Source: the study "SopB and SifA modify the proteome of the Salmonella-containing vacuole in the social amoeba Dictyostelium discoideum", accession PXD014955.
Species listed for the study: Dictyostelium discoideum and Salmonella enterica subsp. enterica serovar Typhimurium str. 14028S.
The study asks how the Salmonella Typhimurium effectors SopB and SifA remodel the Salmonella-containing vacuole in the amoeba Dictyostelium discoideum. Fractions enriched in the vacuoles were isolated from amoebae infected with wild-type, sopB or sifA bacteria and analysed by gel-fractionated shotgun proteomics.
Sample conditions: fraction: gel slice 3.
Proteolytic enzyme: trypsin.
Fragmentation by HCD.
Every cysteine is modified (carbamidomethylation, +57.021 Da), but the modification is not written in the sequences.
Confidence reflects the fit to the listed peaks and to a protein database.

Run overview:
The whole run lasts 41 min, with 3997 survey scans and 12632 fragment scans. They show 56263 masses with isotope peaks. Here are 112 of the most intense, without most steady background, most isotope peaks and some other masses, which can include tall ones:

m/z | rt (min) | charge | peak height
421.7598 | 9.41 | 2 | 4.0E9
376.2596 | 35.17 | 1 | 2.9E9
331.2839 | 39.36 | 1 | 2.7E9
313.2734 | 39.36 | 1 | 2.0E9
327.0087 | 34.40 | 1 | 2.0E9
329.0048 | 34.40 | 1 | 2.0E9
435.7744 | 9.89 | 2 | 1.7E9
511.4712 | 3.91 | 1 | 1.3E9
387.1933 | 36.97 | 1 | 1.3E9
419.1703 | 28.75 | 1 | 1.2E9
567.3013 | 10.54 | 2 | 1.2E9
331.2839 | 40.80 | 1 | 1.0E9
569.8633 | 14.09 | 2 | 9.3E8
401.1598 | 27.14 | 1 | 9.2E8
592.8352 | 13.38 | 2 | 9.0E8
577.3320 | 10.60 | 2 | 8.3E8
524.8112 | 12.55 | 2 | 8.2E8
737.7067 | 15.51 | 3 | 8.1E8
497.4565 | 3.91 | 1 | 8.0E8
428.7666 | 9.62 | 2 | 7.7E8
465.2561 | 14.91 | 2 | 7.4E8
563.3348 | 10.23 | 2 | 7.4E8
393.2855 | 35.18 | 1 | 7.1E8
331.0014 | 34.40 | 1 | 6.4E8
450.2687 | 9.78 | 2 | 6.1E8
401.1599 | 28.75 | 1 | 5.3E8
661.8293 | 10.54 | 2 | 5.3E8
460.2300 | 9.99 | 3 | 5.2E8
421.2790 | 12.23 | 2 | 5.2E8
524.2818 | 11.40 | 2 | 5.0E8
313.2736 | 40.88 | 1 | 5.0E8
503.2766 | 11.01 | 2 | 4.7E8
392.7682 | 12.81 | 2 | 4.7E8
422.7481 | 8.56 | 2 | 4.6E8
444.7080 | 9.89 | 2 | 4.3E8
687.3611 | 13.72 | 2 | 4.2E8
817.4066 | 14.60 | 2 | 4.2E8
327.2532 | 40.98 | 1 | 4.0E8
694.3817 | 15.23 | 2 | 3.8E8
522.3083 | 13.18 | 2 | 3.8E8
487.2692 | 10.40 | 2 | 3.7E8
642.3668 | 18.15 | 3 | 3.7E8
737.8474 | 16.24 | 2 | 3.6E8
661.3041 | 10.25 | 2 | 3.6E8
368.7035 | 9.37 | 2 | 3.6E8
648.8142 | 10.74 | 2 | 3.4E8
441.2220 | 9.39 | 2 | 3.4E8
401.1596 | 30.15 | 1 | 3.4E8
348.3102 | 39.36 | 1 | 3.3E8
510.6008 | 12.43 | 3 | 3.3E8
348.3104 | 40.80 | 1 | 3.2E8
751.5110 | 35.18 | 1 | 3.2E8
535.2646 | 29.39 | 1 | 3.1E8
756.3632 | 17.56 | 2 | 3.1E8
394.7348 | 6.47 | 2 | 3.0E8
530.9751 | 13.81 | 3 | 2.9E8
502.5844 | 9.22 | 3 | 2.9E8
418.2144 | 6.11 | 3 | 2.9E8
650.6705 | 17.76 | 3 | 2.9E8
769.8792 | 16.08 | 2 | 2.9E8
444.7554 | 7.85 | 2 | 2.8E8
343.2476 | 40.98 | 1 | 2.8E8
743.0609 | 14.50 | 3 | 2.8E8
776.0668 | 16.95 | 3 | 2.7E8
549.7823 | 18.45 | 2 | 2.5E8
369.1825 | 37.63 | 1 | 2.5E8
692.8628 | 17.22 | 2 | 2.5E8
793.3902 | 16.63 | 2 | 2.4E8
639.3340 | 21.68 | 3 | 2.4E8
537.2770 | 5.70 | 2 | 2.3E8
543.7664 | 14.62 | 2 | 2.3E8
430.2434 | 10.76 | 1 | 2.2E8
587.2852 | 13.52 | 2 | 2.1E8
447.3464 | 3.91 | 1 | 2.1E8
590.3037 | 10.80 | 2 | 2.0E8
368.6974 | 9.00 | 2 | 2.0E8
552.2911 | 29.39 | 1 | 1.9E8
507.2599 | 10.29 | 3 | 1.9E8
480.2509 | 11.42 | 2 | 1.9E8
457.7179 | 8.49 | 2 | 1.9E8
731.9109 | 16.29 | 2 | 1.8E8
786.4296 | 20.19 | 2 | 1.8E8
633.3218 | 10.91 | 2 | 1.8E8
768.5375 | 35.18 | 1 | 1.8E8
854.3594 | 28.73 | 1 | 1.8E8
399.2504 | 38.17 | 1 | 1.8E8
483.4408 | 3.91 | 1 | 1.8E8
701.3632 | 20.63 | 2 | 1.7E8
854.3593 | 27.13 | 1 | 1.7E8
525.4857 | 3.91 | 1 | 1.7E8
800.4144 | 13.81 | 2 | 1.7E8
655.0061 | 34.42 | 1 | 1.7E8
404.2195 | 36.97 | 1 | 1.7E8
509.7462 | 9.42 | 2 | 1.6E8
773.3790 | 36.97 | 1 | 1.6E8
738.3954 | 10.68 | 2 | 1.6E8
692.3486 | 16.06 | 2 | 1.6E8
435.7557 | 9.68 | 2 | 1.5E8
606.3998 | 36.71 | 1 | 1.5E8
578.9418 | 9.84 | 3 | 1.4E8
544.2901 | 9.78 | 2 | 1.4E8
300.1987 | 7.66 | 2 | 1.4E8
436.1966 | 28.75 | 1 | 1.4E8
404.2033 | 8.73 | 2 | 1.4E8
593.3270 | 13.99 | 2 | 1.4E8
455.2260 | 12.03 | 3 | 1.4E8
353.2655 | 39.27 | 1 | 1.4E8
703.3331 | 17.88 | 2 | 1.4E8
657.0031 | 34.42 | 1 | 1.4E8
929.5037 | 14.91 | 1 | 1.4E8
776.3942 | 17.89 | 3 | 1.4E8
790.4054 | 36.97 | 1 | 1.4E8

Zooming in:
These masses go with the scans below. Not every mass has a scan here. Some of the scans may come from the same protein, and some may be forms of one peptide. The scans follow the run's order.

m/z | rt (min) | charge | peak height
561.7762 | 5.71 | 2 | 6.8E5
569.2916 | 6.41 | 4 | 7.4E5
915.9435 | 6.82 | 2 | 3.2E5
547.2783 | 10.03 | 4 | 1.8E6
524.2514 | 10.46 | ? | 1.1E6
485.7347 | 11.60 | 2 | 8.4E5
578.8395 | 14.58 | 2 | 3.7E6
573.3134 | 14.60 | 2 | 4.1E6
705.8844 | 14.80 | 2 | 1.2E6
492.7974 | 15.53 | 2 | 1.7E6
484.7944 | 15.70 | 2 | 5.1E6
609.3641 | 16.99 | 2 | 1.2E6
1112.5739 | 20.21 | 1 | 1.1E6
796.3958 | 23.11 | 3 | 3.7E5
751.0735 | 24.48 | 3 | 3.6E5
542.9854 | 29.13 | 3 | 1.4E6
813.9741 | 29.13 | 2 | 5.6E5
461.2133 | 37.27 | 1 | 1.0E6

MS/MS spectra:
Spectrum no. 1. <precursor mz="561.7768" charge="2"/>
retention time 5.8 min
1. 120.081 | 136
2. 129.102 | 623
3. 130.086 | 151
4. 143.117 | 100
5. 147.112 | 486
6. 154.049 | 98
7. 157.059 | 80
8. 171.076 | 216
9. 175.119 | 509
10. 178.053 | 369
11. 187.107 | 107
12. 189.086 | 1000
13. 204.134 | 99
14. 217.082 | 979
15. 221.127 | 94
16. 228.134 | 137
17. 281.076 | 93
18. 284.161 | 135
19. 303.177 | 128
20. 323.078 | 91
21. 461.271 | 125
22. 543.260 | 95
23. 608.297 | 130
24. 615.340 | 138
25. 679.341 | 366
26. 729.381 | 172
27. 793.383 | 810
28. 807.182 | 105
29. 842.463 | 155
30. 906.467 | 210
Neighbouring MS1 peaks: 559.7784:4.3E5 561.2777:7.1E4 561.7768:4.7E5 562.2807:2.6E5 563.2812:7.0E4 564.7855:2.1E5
Call: SELNAM[+15.9949]NTVK
Certainty: high, 98%
Protein: Dihydrolipoyllysine-residue acetyltransferase component of pyruvate dehydrogenase complex, mitochondrial (pdhC, P36413)
Fragment assignments: 129.10 (y1-H2O+), 130.09 (y1-NH3+), 147.11 (y1+), 189.09 (a2+), 217.08 (b2+), 228.13 (int(LN)), 461.27 (y4+), 615.34 (y6-CH4SO+), 679.34 (y6+), 729.38 (y7-CH4SO+), 793.38 (y7+), 842.46 (y8-CH4SO+), 906.47 (y8+)

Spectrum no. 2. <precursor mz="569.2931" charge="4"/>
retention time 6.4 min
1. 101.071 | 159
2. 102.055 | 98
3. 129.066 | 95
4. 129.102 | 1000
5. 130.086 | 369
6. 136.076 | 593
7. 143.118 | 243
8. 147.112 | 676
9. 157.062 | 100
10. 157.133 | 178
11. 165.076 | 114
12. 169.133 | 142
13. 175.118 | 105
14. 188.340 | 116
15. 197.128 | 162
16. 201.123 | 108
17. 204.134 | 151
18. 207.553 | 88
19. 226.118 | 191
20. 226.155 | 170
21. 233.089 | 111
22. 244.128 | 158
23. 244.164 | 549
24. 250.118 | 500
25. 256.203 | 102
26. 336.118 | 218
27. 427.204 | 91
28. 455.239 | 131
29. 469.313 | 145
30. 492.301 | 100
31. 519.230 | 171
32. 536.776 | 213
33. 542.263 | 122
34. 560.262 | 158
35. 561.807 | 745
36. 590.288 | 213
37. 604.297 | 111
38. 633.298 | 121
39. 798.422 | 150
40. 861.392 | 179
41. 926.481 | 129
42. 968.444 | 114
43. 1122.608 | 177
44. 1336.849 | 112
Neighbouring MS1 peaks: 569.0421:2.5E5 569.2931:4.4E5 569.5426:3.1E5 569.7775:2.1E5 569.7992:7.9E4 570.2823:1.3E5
Call: NYKPSSQASSTPVQEEAPKPK picked at isotope +1
Certainty: fairly high, 90%
Protein: Dihydrolipoyllysine-residue acetyltransferase component of pyruvate dehydrogenase complex, mitochondrial (pdhC, P36413)
Fragment assignments: 101.07 (Q immonium), 102.06 (E immonium), 129.10 (y1-H2O+), 130.09 (y1-NH3+), 136.08 (Y immonium), 147.11 (y1+), 169.13 (int(PV-CO)), 197.13 (int(PV)), 226.16 (y2-H2O+), 244.16 (y2+), 250.12 (a2+), 455.24 (y8-NH3++), 469.31 (y4+), 561.81 (y10++), 590.29 (b5+), 798.42 (y7+), 926.48 (y8+), 1122.61 (y10+)

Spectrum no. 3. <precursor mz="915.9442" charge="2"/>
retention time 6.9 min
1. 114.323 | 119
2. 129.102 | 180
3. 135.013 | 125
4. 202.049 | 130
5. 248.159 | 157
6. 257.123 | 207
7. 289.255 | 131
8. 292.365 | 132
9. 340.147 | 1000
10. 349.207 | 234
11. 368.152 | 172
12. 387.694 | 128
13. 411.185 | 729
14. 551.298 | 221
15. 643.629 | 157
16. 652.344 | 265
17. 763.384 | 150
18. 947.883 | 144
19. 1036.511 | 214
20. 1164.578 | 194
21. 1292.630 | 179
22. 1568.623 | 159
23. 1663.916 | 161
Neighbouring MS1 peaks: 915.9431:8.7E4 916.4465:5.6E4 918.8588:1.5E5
Call: [-17.0265]-QEVAQQQQQQTTTTTK
Certainty: high, 99%
Protein: Dihydrolipoyllysine-residue acetyltransferase component of pyruvate dehydrogenase complex, mitochondrial (pdhC, P36413)
Fragment assignments: 129.10 (y1-H2O+), 248.16 (y2+), 257.12 (int(QQ)), 340.15 (b3+), 349.21 (y3+), 411.19 (b4+), 551.30 (y5+), 652.34 (y6+), 763.38 (y7-NH3+), 1036.51 (y9+), 1164.58 (y10+), 1292.63 (y11+)

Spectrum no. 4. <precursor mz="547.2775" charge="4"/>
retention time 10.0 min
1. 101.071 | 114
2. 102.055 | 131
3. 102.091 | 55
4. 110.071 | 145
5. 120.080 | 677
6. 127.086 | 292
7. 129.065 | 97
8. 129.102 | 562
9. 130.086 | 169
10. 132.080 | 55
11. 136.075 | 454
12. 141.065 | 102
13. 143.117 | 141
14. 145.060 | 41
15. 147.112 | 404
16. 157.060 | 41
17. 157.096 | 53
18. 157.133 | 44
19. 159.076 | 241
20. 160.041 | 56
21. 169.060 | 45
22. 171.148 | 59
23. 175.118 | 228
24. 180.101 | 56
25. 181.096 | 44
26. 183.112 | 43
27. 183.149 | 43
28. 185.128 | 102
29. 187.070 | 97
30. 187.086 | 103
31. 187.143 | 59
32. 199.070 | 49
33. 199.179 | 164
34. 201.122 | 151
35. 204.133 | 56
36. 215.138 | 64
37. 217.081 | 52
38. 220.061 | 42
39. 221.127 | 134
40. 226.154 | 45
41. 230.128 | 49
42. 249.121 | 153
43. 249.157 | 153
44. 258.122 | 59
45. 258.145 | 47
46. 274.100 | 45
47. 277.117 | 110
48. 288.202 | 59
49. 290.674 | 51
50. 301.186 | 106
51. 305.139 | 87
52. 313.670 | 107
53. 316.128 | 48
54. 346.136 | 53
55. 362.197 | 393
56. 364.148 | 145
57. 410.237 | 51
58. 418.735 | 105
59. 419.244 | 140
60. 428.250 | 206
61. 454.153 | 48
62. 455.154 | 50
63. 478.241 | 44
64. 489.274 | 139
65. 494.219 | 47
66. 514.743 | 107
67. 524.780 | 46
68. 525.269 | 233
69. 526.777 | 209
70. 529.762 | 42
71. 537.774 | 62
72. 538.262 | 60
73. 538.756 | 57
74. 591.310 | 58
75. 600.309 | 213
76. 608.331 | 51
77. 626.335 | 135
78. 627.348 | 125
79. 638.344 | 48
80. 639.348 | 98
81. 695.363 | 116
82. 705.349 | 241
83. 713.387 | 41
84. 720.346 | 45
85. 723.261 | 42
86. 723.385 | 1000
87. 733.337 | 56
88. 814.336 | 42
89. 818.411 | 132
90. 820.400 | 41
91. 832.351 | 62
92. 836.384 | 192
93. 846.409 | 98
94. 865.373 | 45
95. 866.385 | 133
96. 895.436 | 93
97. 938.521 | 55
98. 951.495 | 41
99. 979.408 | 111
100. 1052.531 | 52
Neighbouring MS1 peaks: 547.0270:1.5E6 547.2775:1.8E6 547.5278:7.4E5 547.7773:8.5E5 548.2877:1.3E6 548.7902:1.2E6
Call: KPTTPTSSGEFTDIPHSNIR picked at isotope +1
Certainty: high, 99%
Protein: Dihydrolipoyllysine-residue acetyltransferase component of pyruvate dehydrogenase complex, mitochondrial (pdhC, P36413)
Fragment assignments: 102.06 (E immonium), 110.07 (H immonium), 120.08 (F immonium), 175.12 (y1+), 226.15 (b2+), 274.10 (int(SGE)), 288.20 (y2+), 313.67 (y5++), 346.14 (int(FTD-H2O)), 362.20 (y6++), 364.15 (int(FTD)), 410.24 (b4-H2O+), 418.74 (y7++), 428.25 (b4+), 489.27 (y4+), 526.78 (y9++), 591.31 (y10-H2O++), 600.31 (y10++), 608.33 (b6-H2O+), 626.34 (y5+), 695.36 (b7-H2O+), 713.39 (b7+), 723.39 (y6+), 951.50 (y8+)

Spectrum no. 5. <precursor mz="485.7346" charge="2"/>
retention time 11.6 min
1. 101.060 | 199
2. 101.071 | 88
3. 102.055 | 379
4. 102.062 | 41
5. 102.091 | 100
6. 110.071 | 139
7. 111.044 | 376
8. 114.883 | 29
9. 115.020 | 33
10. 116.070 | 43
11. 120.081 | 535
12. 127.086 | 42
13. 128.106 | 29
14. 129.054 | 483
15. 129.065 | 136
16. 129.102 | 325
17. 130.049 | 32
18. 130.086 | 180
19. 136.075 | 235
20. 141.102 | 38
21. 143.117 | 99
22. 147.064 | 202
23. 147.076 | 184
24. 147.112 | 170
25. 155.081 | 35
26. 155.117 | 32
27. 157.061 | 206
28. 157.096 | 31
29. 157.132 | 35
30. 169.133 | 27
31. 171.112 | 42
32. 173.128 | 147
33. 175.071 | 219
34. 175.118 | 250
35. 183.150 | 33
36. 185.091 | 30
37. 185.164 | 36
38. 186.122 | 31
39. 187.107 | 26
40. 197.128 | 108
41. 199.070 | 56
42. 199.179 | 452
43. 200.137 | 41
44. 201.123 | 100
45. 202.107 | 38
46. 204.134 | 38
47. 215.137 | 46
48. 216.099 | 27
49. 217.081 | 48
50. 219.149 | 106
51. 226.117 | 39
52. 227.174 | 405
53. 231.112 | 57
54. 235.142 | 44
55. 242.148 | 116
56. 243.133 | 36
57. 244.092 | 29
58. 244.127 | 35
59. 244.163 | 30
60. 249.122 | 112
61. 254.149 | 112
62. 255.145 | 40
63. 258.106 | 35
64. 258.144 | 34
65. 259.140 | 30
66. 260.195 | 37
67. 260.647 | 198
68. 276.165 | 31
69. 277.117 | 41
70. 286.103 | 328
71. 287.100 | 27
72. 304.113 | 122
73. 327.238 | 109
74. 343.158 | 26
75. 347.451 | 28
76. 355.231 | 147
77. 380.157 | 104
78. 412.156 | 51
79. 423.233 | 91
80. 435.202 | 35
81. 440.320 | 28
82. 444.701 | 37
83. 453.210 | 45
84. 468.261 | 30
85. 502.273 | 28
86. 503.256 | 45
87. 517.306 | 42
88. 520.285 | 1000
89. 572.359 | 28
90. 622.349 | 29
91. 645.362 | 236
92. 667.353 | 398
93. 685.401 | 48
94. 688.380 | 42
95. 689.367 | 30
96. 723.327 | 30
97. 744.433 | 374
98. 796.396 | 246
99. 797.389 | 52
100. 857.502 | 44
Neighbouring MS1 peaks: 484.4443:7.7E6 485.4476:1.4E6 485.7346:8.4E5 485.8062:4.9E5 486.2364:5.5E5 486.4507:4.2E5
Call: SSEFPFTR
Certainty: high, 99%
Protein: Vesicle-fusing ATPase (nsfA, Q75JI3)
Fragment assignments: 102.06 (E immonium), 120.08 (F immonium), 147.08 (a2+), 157.06 (b2-H2O+), 175.07 (b2+), 175.12 (y1+), 259.14 (y2-NH3+), 260.65 (y4++), 276.17 (y2+), 286.10 (b3-H2O+), 304.11 (b3+), 423.23 (y3+), 502.27 (y4-H2O+), 503.26 (y4-NH3+), 520.29 (y4+), 667.35 (y5+), 796.40 (y6+)

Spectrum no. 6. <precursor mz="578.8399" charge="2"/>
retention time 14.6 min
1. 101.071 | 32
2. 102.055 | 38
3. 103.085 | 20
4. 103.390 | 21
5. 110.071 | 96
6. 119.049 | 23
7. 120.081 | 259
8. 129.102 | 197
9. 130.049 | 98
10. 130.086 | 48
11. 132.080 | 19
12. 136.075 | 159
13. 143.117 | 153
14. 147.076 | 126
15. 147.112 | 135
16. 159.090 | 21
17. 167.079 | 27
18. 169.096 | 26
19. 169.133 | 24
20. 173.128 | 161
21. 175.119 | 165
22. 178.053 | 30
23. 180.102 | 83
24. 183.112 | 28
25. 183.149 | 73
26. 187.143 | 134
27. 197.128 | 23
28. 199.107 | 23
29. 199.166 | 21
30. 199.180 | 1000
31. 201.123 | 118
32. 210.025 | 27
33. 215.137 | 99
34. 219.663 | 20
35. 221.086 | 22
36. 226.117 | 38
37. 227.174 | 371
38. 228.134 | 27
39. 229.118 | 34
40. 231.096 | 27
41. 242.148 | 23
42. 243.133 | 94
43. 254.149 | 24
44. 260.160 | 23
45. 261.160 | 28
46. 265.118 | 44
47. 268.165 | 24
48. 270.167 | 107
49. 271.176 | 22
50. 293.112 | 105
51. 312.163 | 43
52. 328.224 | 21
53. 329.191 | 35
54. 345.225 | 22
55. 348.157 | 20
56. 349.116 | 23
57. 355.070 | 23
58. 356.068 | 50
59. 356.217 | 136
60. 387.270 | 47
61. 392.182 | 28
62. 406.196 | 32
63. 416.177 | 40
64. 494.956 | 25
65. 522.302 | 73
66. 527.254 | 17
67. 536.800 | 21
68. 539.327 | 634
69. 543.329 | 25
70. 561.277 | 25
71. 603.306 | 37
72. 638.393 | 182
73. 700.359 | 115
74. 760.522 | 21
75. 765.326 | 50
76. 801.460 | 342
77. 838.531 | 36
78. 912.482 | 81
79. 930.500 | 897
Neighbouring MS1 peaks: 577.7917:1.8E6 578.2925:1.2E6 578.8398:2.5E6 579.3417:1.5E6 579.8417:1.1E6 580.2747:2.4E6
Call: LIEYVPIGPR
Certainty: high, 99%
Protein: Vesicle-fusing ATPase (nsfA, Q75JI3)
Fragment assignments: 102.06 (E immonium), 136.08 (Y immonium), 169.13 (int(VP-CO)), 175.12 (y1+), 197.13 (int(VP)), 199.18 (a2+), 215.14 (int(IE-CO)), 227.17 (b2+), 243.13 (int(IE)), 265.12 (int(EY-CO)), 268.17 (int(PIG)), 270.17 (y5++), 293.11 (int(EY)), 312.16 (y3-NH3+), 328.22 (a3+), 329.19 (y3+), 356.22 (b3+), 392.18 (int(EYV)), 406.20 (int(IEY)), 522.30 (y9++), 539.33 (y5+), 638.39 (y6+), 801.46 (y7+), 912.48 (y8-H2O+), 930.50 (y8+)

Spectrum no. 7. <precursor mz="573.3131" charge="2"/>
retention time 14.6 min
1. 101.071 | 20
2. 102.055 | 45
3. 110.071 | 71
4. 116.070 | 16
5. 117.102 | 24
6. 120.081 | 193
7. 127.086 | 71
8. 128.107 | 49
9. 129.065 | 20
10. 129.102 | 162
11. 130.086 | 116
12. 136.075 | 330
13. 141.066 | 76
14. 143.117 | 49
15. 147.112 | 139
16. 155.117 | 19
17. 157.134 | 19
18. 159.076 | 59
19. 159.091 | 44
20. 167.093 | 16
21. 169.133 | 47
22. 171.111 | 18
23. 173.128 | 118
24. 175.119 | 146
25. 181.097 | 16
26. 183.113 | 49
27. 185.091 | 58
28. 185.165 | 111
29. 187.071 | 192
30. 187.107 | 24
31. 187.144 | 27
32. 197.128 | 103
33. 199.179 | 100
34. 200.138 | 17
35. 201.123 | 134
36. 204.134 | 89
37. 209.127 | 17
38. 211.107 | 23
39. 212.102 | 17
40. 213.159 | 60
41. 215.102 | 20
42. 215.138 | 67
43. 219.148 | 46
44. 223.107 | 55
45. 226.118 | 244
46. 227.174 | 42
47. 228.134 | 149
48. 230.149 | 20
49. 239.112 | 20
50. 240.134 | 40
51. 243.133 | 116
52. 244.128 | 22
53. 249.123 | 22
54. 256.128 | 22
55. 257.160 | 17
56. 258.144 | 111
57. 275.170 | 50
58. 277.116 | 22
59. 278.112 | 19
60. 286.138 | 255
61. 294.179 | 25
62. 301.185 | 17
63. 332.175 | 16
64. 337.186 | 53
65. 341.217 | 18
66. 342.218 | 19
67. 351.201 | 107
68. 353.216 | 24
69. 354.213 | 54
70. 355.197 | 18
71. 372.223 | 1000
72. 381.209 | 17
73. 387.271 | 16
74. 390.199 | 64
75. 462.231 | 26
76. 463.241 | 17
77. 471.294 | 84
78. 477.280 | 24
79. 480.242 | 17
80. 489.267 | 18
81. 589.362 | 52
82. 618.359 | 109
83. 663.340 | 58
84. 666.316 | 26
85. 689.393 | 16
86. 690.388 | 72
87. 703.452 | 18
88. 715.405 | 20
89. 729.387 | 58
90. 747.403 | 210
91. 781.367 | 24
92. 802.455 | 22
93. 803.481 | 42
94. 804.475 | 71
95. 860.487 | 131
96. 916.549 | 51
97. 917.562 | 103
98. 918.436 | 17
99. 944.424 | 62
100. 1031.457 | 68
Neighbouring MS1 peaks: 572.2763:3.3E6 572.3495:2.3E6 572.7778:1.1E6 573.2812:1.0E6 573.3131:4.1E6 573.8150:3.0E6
Call: ADVLEFVPQK
Certainty: high, 99%
Protein: Dihydrolipoyllysine-residue acetyltransferase component of pyruvate dehydrogenase complex, mitochondrial (pdhC, P36413)
Fragment assignments: 101.07 (Q immonium), 102.06 (E immonium), 120.08 (F immonium), 129.10 (y1-H2O+), 130.09 (y1-NH3+), 147.11 (y1+), 159.08 (a2+), 187.07 (b2+), 257.16 (y2-H2O+), 258.14 (a3+), 275.17 (y2+), 286.14 (b3+), 354.21 (y3-H2O+), 355.20 (y3-NH3+), 372.22 (y3+), 381.21 (b4-H2O+), 390.20 (int(LEF)), 471.29 (y4+), 489.27 (int(VLEF)), 618.36 (y5+), 729.39 (y6-H2O+), 747.40 (y6+), 860.49 (y7+)

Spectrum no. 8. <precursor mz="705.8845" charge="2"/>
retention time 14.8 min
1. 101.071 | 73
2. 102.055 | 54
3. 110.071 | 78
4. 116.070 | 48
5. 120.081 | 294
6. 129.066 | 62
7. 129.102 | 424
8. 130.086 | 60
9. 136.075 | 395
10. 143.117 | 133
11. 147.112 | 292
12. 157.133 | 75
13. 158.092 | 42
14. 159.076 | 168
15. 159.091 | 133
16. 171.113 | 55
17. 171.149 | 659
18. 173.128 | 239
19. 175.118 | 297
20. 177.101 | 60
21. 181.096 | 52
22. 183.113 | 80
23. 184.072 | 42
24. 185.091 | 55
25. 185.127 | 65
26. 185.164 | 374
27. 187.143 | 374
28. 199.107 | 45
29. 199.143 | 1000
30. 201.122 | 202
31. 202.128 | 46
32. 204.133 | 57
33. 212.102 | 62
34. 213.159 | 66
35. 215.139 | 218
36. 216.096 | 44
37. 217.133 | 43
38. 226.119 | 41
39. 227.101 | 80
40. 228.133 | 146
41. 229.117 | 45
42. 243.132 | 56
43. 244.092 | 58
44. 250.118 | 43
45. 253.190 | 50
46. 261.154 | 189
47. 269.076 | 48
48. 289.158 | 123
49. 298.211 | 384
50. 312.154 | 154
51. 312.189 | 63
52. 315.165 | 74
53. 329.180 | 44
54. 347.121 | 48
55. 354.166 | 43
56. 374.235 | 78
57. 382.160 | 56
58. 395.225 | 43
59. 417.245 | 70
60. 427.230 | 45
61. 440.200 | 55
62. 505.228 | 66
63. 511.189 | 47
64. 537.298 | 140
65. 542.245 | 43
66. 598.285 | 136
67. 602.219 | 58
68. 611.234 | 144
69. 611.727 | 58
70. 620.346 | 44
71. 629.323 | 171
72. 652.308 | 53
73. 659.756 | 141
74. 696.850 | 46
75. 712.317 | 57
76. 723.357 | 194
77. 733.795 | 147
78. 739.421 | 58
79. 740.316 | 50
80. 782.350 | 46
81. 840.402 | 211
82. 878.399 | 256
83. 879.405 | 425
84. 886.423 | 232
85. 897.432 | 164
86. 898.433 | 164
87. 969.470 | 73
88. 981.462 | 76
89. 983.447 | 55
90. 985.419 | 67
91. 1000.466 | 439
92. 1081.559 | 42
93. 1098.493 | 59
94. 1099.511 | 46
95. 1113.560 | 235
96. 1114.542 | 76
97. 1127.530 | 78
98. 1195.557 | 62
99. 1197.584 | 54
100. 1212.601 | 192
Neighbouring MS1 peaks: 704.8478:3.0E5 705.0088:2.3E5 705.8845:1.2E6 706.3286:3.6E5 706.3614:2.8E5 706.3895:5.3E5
Call: VVVINYGEYINK
Certainty: high, 99%
Protein: Large ribosomal subunit protein eL14 (rpl14, Q54Z09)
Fragment assignments: 102.06 (E immonium), 129.10 (y1-H2O+), 130.09 (y1-NH3+), 136.08 (Y immonium), 147.11 (y1+), 171.15 (a2+), 199.14 (b2+), 261.15 (y2+), 298.21 (b3+), 374.24 (y3+), 537.30 (y4+), 723.36 (y6+), 886.42 (y7+), 983.45 (y8-NH3+), 1000.47 (y8+), 1113.56 (y9+), 1212.60 (y10+)

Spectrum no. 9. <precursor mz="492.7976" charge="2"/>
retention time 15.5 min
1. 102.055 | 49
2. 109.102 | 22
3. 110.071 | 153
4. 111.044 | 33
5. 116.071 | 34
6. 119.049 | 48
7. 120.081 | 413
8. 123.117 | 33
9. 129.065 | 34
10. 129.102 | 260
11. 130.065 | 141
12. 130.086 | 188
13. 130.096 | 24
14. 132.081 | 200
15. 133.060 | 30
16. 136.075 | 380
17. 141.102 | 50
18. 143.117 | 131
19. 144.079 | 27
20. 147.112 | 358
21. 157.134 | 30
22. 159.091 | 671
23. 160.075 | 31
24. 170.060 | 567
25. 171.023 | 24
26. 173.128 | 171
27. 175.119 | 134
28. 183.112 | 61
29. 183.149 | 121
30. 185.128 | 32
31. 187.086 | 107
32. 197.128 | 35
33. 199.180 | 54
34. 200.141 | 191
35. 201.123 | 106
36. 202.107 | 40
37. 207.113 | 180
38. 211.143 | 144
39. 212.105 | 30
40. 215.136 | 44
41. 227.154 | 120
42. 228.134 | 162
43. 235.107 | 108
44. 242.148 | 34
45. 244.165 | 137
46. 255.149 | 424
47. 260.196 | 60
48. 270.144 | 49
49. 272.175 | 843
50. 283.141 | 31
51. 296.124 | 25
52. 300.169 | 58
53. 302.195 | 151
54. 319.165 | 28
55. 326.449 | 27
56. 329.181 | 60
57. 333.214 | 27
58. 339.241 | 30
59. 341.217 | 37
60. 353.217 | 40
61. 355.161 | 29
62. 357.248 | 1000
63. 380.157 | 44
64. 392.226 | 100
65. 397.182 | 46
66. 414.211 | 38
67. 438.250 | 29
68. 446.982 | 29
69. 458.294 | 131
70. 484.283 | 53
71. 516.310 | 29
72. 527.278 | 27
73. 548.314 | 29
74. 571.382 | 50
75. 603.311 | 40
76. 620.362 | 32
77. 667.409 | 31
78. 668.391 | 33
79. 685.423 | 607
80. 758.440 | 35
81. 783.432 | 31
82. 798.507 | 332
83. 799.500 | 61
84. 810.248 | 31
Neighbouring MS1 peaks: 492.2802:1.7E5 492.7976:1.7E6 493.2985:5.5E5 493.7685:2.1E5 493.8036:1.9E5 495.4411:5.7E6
Call: WINLTPLK
Certainty: high, 99%
Protein: Large ribosomal subunit protein eL14 (rpl14, Q54Z09)
Fragment assignments: 129.10 (y1-H2O+), 130.09 (y1-NH3+), 147.11 (y1+), 159.09 (W immonium), 183.15 (int(PL-CO)), 197.13 (int(LT-H2O)), 211.14 (int(PL)), 215.14 (int(LT)), 228.13 (int(IN)), 260.20 (y2+), 272.18 (a2+), 300.17 (b2+), 329.18 (int(NLT)), 341.22 (int(INL)), 357.25 (y3+), 397.18 (b3-NH3+), 414.21 (b3+), 458.29 (y4+), 484.28 (precursor-NH3++), 571.38 (y5+), 667.41 (y6-H2O+), 668.39 (y6-NH3+), 685.42 (y6+), 798.51 (y7+)

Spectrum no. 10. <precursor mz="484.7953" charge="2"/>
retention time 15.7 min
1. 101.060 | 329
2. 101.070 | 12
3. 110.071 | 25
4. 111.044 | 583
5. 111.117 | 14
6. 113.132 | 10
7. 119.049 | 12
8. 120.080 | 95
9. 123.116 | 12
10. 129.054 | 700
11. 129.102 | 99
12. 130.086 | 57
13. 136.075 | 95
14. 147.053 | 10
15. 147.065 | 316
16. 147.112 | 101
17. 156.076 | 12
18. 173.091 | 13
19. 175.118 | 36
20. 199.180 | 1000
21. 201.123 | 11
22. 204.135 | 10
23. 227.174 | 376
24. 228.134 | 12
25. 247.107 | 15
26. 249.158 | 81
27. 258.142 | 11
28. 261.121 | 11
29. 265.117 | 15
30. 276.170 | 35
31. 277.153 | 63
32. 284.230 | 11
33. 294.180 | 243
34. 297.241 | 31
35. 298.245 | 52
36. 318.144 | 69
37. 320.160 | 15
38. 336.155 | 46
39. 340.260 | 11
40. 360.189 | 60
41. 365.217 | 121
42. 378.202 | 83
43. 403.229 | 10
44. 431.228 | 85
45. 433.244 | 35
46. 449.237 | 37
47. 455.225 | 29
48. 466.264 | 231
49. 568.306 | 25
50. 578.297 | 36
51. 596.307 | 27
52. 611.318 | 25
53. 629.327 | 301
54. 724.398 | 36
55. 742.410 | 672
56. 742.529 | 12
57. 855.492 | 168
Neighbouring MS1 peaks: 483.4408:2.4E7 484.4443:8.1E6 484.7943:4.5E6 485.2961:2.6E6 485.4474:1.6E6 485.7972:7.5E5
Call: LLLYTAFK
Certainty: high, 99%
Protein: Ras association domain-containing protein (DDB_G0284165, Q54Q33)
Fragment assignments: 120.08 (F immonium), 129.10 (y1-H2O+), 130.09 (y1-NH3+), 136.08 (Y immonium), 147.11 (y1+), 173.09 (int(TA)), 199.18 (a2+), 227.17 (b2+), 247.11 (int(YT-H2O)), 265.12 (int(YT)), 276.17 (y2-H2O+), 277.15 (y2-NH3+), 294.18 (y2+), 318.14 (int(YTA-H2O)), 320.16 (int(TAF)), 336.16 (int(YTA)), 340.26 (b3+), 360.19 (int(LYT-H2O)), 365.22 (y3+), 378.20 (int(LYT)), 449.24 (y4-NH3+), 466.26 (y4+), 611.32 (y5-H2O+), 629.33 (y5+), 724.40 (y6-H2O+), 742.41 (y6+), 855.49 (y7+)

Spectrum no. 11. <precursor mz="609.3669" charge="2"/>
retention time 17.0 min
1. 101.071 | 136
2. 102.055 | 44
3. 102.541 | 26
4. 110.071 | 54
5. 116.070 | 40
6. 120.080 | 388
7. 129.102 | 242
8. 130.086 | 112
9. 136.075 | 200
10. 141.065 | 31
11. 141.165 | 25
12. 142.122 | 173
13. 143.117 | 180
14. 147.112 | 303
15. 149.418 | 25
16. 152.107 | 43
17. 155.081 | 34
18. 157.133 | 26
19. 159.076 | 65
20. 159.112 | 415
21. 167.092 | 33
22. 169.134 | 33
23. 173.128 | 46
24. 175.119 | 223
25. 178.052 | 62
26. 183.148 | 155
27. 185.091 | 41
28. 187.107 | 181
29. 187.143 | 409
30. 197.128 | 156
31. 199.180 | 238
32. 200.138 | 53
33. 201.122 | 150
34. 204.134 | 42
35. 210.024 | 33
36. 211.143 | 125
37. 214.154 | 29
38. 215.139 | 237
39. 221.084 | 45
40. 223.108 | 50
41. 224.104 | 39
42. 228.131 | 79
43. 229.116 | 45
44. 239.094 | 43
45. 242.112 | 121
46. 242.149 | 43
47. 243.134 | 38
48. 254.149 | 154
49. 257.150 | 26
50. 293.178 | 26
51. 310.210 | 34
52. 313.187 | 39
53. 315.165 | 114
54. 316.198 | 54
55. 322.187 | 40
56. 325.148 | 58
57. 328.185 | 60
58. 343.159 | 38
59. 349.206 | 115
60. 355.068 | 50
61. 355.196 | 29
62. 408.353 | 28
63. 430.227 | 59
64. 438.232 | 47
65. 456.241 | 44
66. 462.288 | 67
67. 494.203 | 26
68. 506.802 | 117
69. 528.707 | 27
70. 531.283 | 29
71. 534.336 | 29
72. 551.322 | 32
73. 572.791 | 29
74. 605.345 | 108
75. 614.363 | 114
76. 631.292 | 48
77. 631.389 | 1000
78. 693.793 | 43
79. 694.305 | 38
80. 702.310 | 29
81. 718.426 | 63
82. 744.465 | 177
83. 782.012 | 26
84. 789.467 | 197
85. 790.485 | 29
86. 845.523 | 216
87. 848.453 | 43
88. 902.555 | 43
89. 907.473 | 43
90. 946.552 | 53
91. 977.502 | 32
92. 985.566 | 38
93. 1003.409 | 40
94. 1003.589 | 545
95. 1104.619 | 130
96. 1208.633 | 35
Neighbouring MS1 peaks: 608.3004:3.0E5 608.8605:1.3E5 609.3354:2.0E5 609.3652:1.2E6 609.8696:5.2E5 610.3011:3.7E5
Call: LTGTTIPLVFR
Certainty: high, 98%
Protein: Myosin IF heavy chain (myoF, P54695)
Fragment assignments: 120.08 (F immonium), 175.12 (y1+), 187.14 (a2+), 197.13 (b2-H2O+), 215.14 (b2+), 254.15 (b3-H2O+), 310.21 (int(PLV)), 316.20 (y5++), 322.19 (y2+), 355.20 (b4-H2O+), 456.24 (b5-H2O+), 534.34 (y4+), 614.36 (y5-NH3+), 631.39 (y5+), 744.47 (y6+), 845.52 (y7+), 985.57 (y9-H2O+), 1003.59 (y9+)

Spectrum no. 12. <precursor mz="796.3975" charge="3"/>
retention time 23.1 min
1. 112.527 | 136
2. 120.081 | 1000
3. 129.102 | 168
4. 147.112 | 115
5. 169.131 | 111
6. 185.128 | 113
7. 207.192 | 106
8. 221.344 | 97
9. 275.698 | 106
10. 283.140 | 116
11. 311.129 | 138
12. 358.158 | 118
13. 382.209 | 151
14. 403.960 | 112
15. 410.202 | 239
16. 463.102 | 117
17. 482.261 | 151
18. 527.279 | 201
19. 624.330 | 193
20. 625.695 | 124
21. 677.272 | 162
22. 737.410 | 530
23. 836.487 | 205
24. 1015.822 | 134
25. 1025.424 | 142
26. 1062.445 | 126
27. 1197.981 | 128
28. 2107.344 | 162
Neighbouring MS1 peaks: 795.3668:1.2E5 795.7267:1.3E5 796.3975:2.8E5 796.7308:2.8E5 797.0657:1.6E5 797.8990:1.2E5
Call: EAGAVVPTSFEDFSNVIAATYAK
Certainty: fairly high, 90%
Protein: Probable ATP-citrate synthase (acly, Q54YA0)
Fragment assignments: 120.08 (F immonium), 129.10 (y1-H2O+), 147.11 (y1+), 185.13 (int(IA)), 311.13 (b4-H2O+), 410.20 (b5-H2O+), 482.26 (y4+), 527.28 (b6+), 624.33 (b7+), 677.27 (int(PTSFED)), 737.41 (y7+), 836.49 (y8+)

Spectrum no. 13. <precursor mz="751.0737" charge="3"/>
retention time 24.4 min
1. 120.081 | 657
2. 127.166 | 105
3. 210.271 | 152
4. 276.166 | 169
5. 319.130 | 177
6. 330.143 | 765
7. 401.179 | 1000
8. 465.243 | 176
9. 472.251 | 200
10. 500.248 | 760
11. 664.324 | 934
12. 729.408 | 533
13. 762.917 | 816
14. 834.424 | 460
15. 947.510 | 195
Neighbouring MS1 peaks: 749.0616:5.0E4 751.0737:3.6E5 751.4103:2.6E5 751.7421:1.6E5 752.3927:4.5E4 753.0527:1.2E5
Call: [-17.0265]-QFAAVINPPQAAILAVGTTETR
Certainty: fairly high, 90%
Protein: Dihydrolipoyllysine-residue acetyltransferase component of pyruvate dehydrogenase complex, mitochondrial (pdhC, P36413)
Fragment assignments: 120.08 (F immonium), 276.17 (y2+), 330.14 (b3+), 401.18 (b4+), 465.24 (int(PPQAA)), 472.25 (a5+), 500.25 (b5+), 664.32 (y6+), 762.92 (y15++), 834.42 (y8+), 947.51 (y9+)

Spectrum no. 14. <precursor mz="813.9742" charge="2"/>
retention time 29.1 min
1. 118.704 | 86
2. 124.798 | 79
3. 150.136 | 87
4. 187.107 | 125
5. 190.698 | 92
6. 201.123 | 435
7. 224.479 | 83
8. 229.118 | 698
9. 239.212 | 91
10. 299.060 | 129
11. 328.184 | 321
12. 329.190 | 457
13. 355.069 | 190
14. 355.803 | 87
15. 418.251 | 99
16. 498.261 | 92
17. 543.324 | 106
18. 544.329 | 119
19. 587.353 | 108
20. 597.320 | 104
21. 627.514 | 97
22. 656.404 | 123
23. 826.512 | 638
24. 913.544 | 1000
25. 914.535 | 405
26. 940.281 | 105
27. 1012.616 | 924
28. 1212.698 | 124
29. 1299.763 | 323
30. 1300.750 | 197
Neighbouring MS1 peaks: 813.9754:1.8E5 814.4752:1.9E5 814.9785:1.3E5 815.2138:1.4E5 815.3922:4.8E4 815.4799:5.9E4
Call: DLVSSLVSGLLTIGPR
Certainty: high, 99%
Protein: Probable ATP-citrate synthase (acly, Q54YA0)
Fragment assignments: 187.11 (int(VS)), 201.12 (a2+), 229.12 (b2+), 328.18 (b3+), 329.19 (y3+), 543.32 (y5+), 597.32 (b6-H2O+), 656.40 (y6+), 826.51 (y8+), 913.54 (y9+), 1012.62 (y10+), 1299.76 (y13+)

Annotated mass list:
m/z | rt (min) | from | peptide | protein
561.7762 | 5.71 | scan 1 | SELNAM[+15.9949]NTVK | pdhC
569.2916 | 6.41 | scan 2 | NYKPSSQASSTPVQEEAPKPK picked at isotope +1 | pdhC
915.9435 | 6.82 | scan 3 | [-17.0265]-QEVAQQQQQQTTTTTK | pdhC
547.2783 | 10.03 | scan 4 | KPTTPTSSGEFTDIPHSNIR picked at isotope +1 | pdhC
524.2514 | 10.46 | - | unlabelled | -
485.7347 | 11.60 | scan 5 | SSEFPFTR | nsfA
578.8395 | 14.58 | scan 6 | LIEYVPIGPR | nsfA
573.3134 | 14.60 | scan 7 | ADVLEFVPQK | pdhC
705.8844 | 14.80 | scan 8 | VVVINYGEYINK | rpl14
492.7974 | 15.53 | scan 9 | WINLTPLK | rpl14
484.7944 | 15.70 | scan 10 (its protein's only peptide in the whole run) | LLLYTAFK | Ras association domain-containing protein (Q54Q33) (rests on one peptide)
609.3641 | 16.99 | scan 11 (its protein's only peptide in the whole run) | LTGTTIPLVFR | myoF (rests on one peptide)
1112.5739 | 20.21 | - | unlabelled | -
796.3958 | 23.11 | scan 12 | EAGAVVPTSFEDFSNVIAATYAK | acly
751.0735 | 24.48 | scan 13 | [-17.0265]-QFAAVINPPQAAILAVGTTETR | pdhC
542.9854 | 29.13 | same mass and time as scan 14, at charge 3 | DLVSSLVSGLLTIGPR | acly
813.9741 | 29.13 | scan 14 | DLVSSLVSGLLTIGPR | acly
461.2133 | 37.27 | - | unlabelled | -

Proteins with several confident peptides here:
- Scans 1, 2, 3, 4, 7 and 13: 6 peptides of Dihydrolipoyllysine-residue acetyltransferase component of pyruvate dehydrogenase complex, mitochondrial (pdhC, P36413). These scans cover residues 172-192, 373-418, 451-460 and 562-583 of its 635 residues.
- Scans 5 and 6: 2 peptides of Vesicle-fusing ATPase (nsfA, Q75JI3). These scans cover residues 561-568 and 610-619 of its 738 residues.
- Scans 8 and 9: 2 peptides of Large ribosomal subunit protein eL14 (rpl14, Q54Z09). These scans cover residues 14-25 and 56-63 of its 157 residues.
- Scans 12 and 14: 2 peptides of Probable ATP-citrate synthase (acly, Q54YA0). These scans cover residues 308-330 and 446-461 of its 622 residues.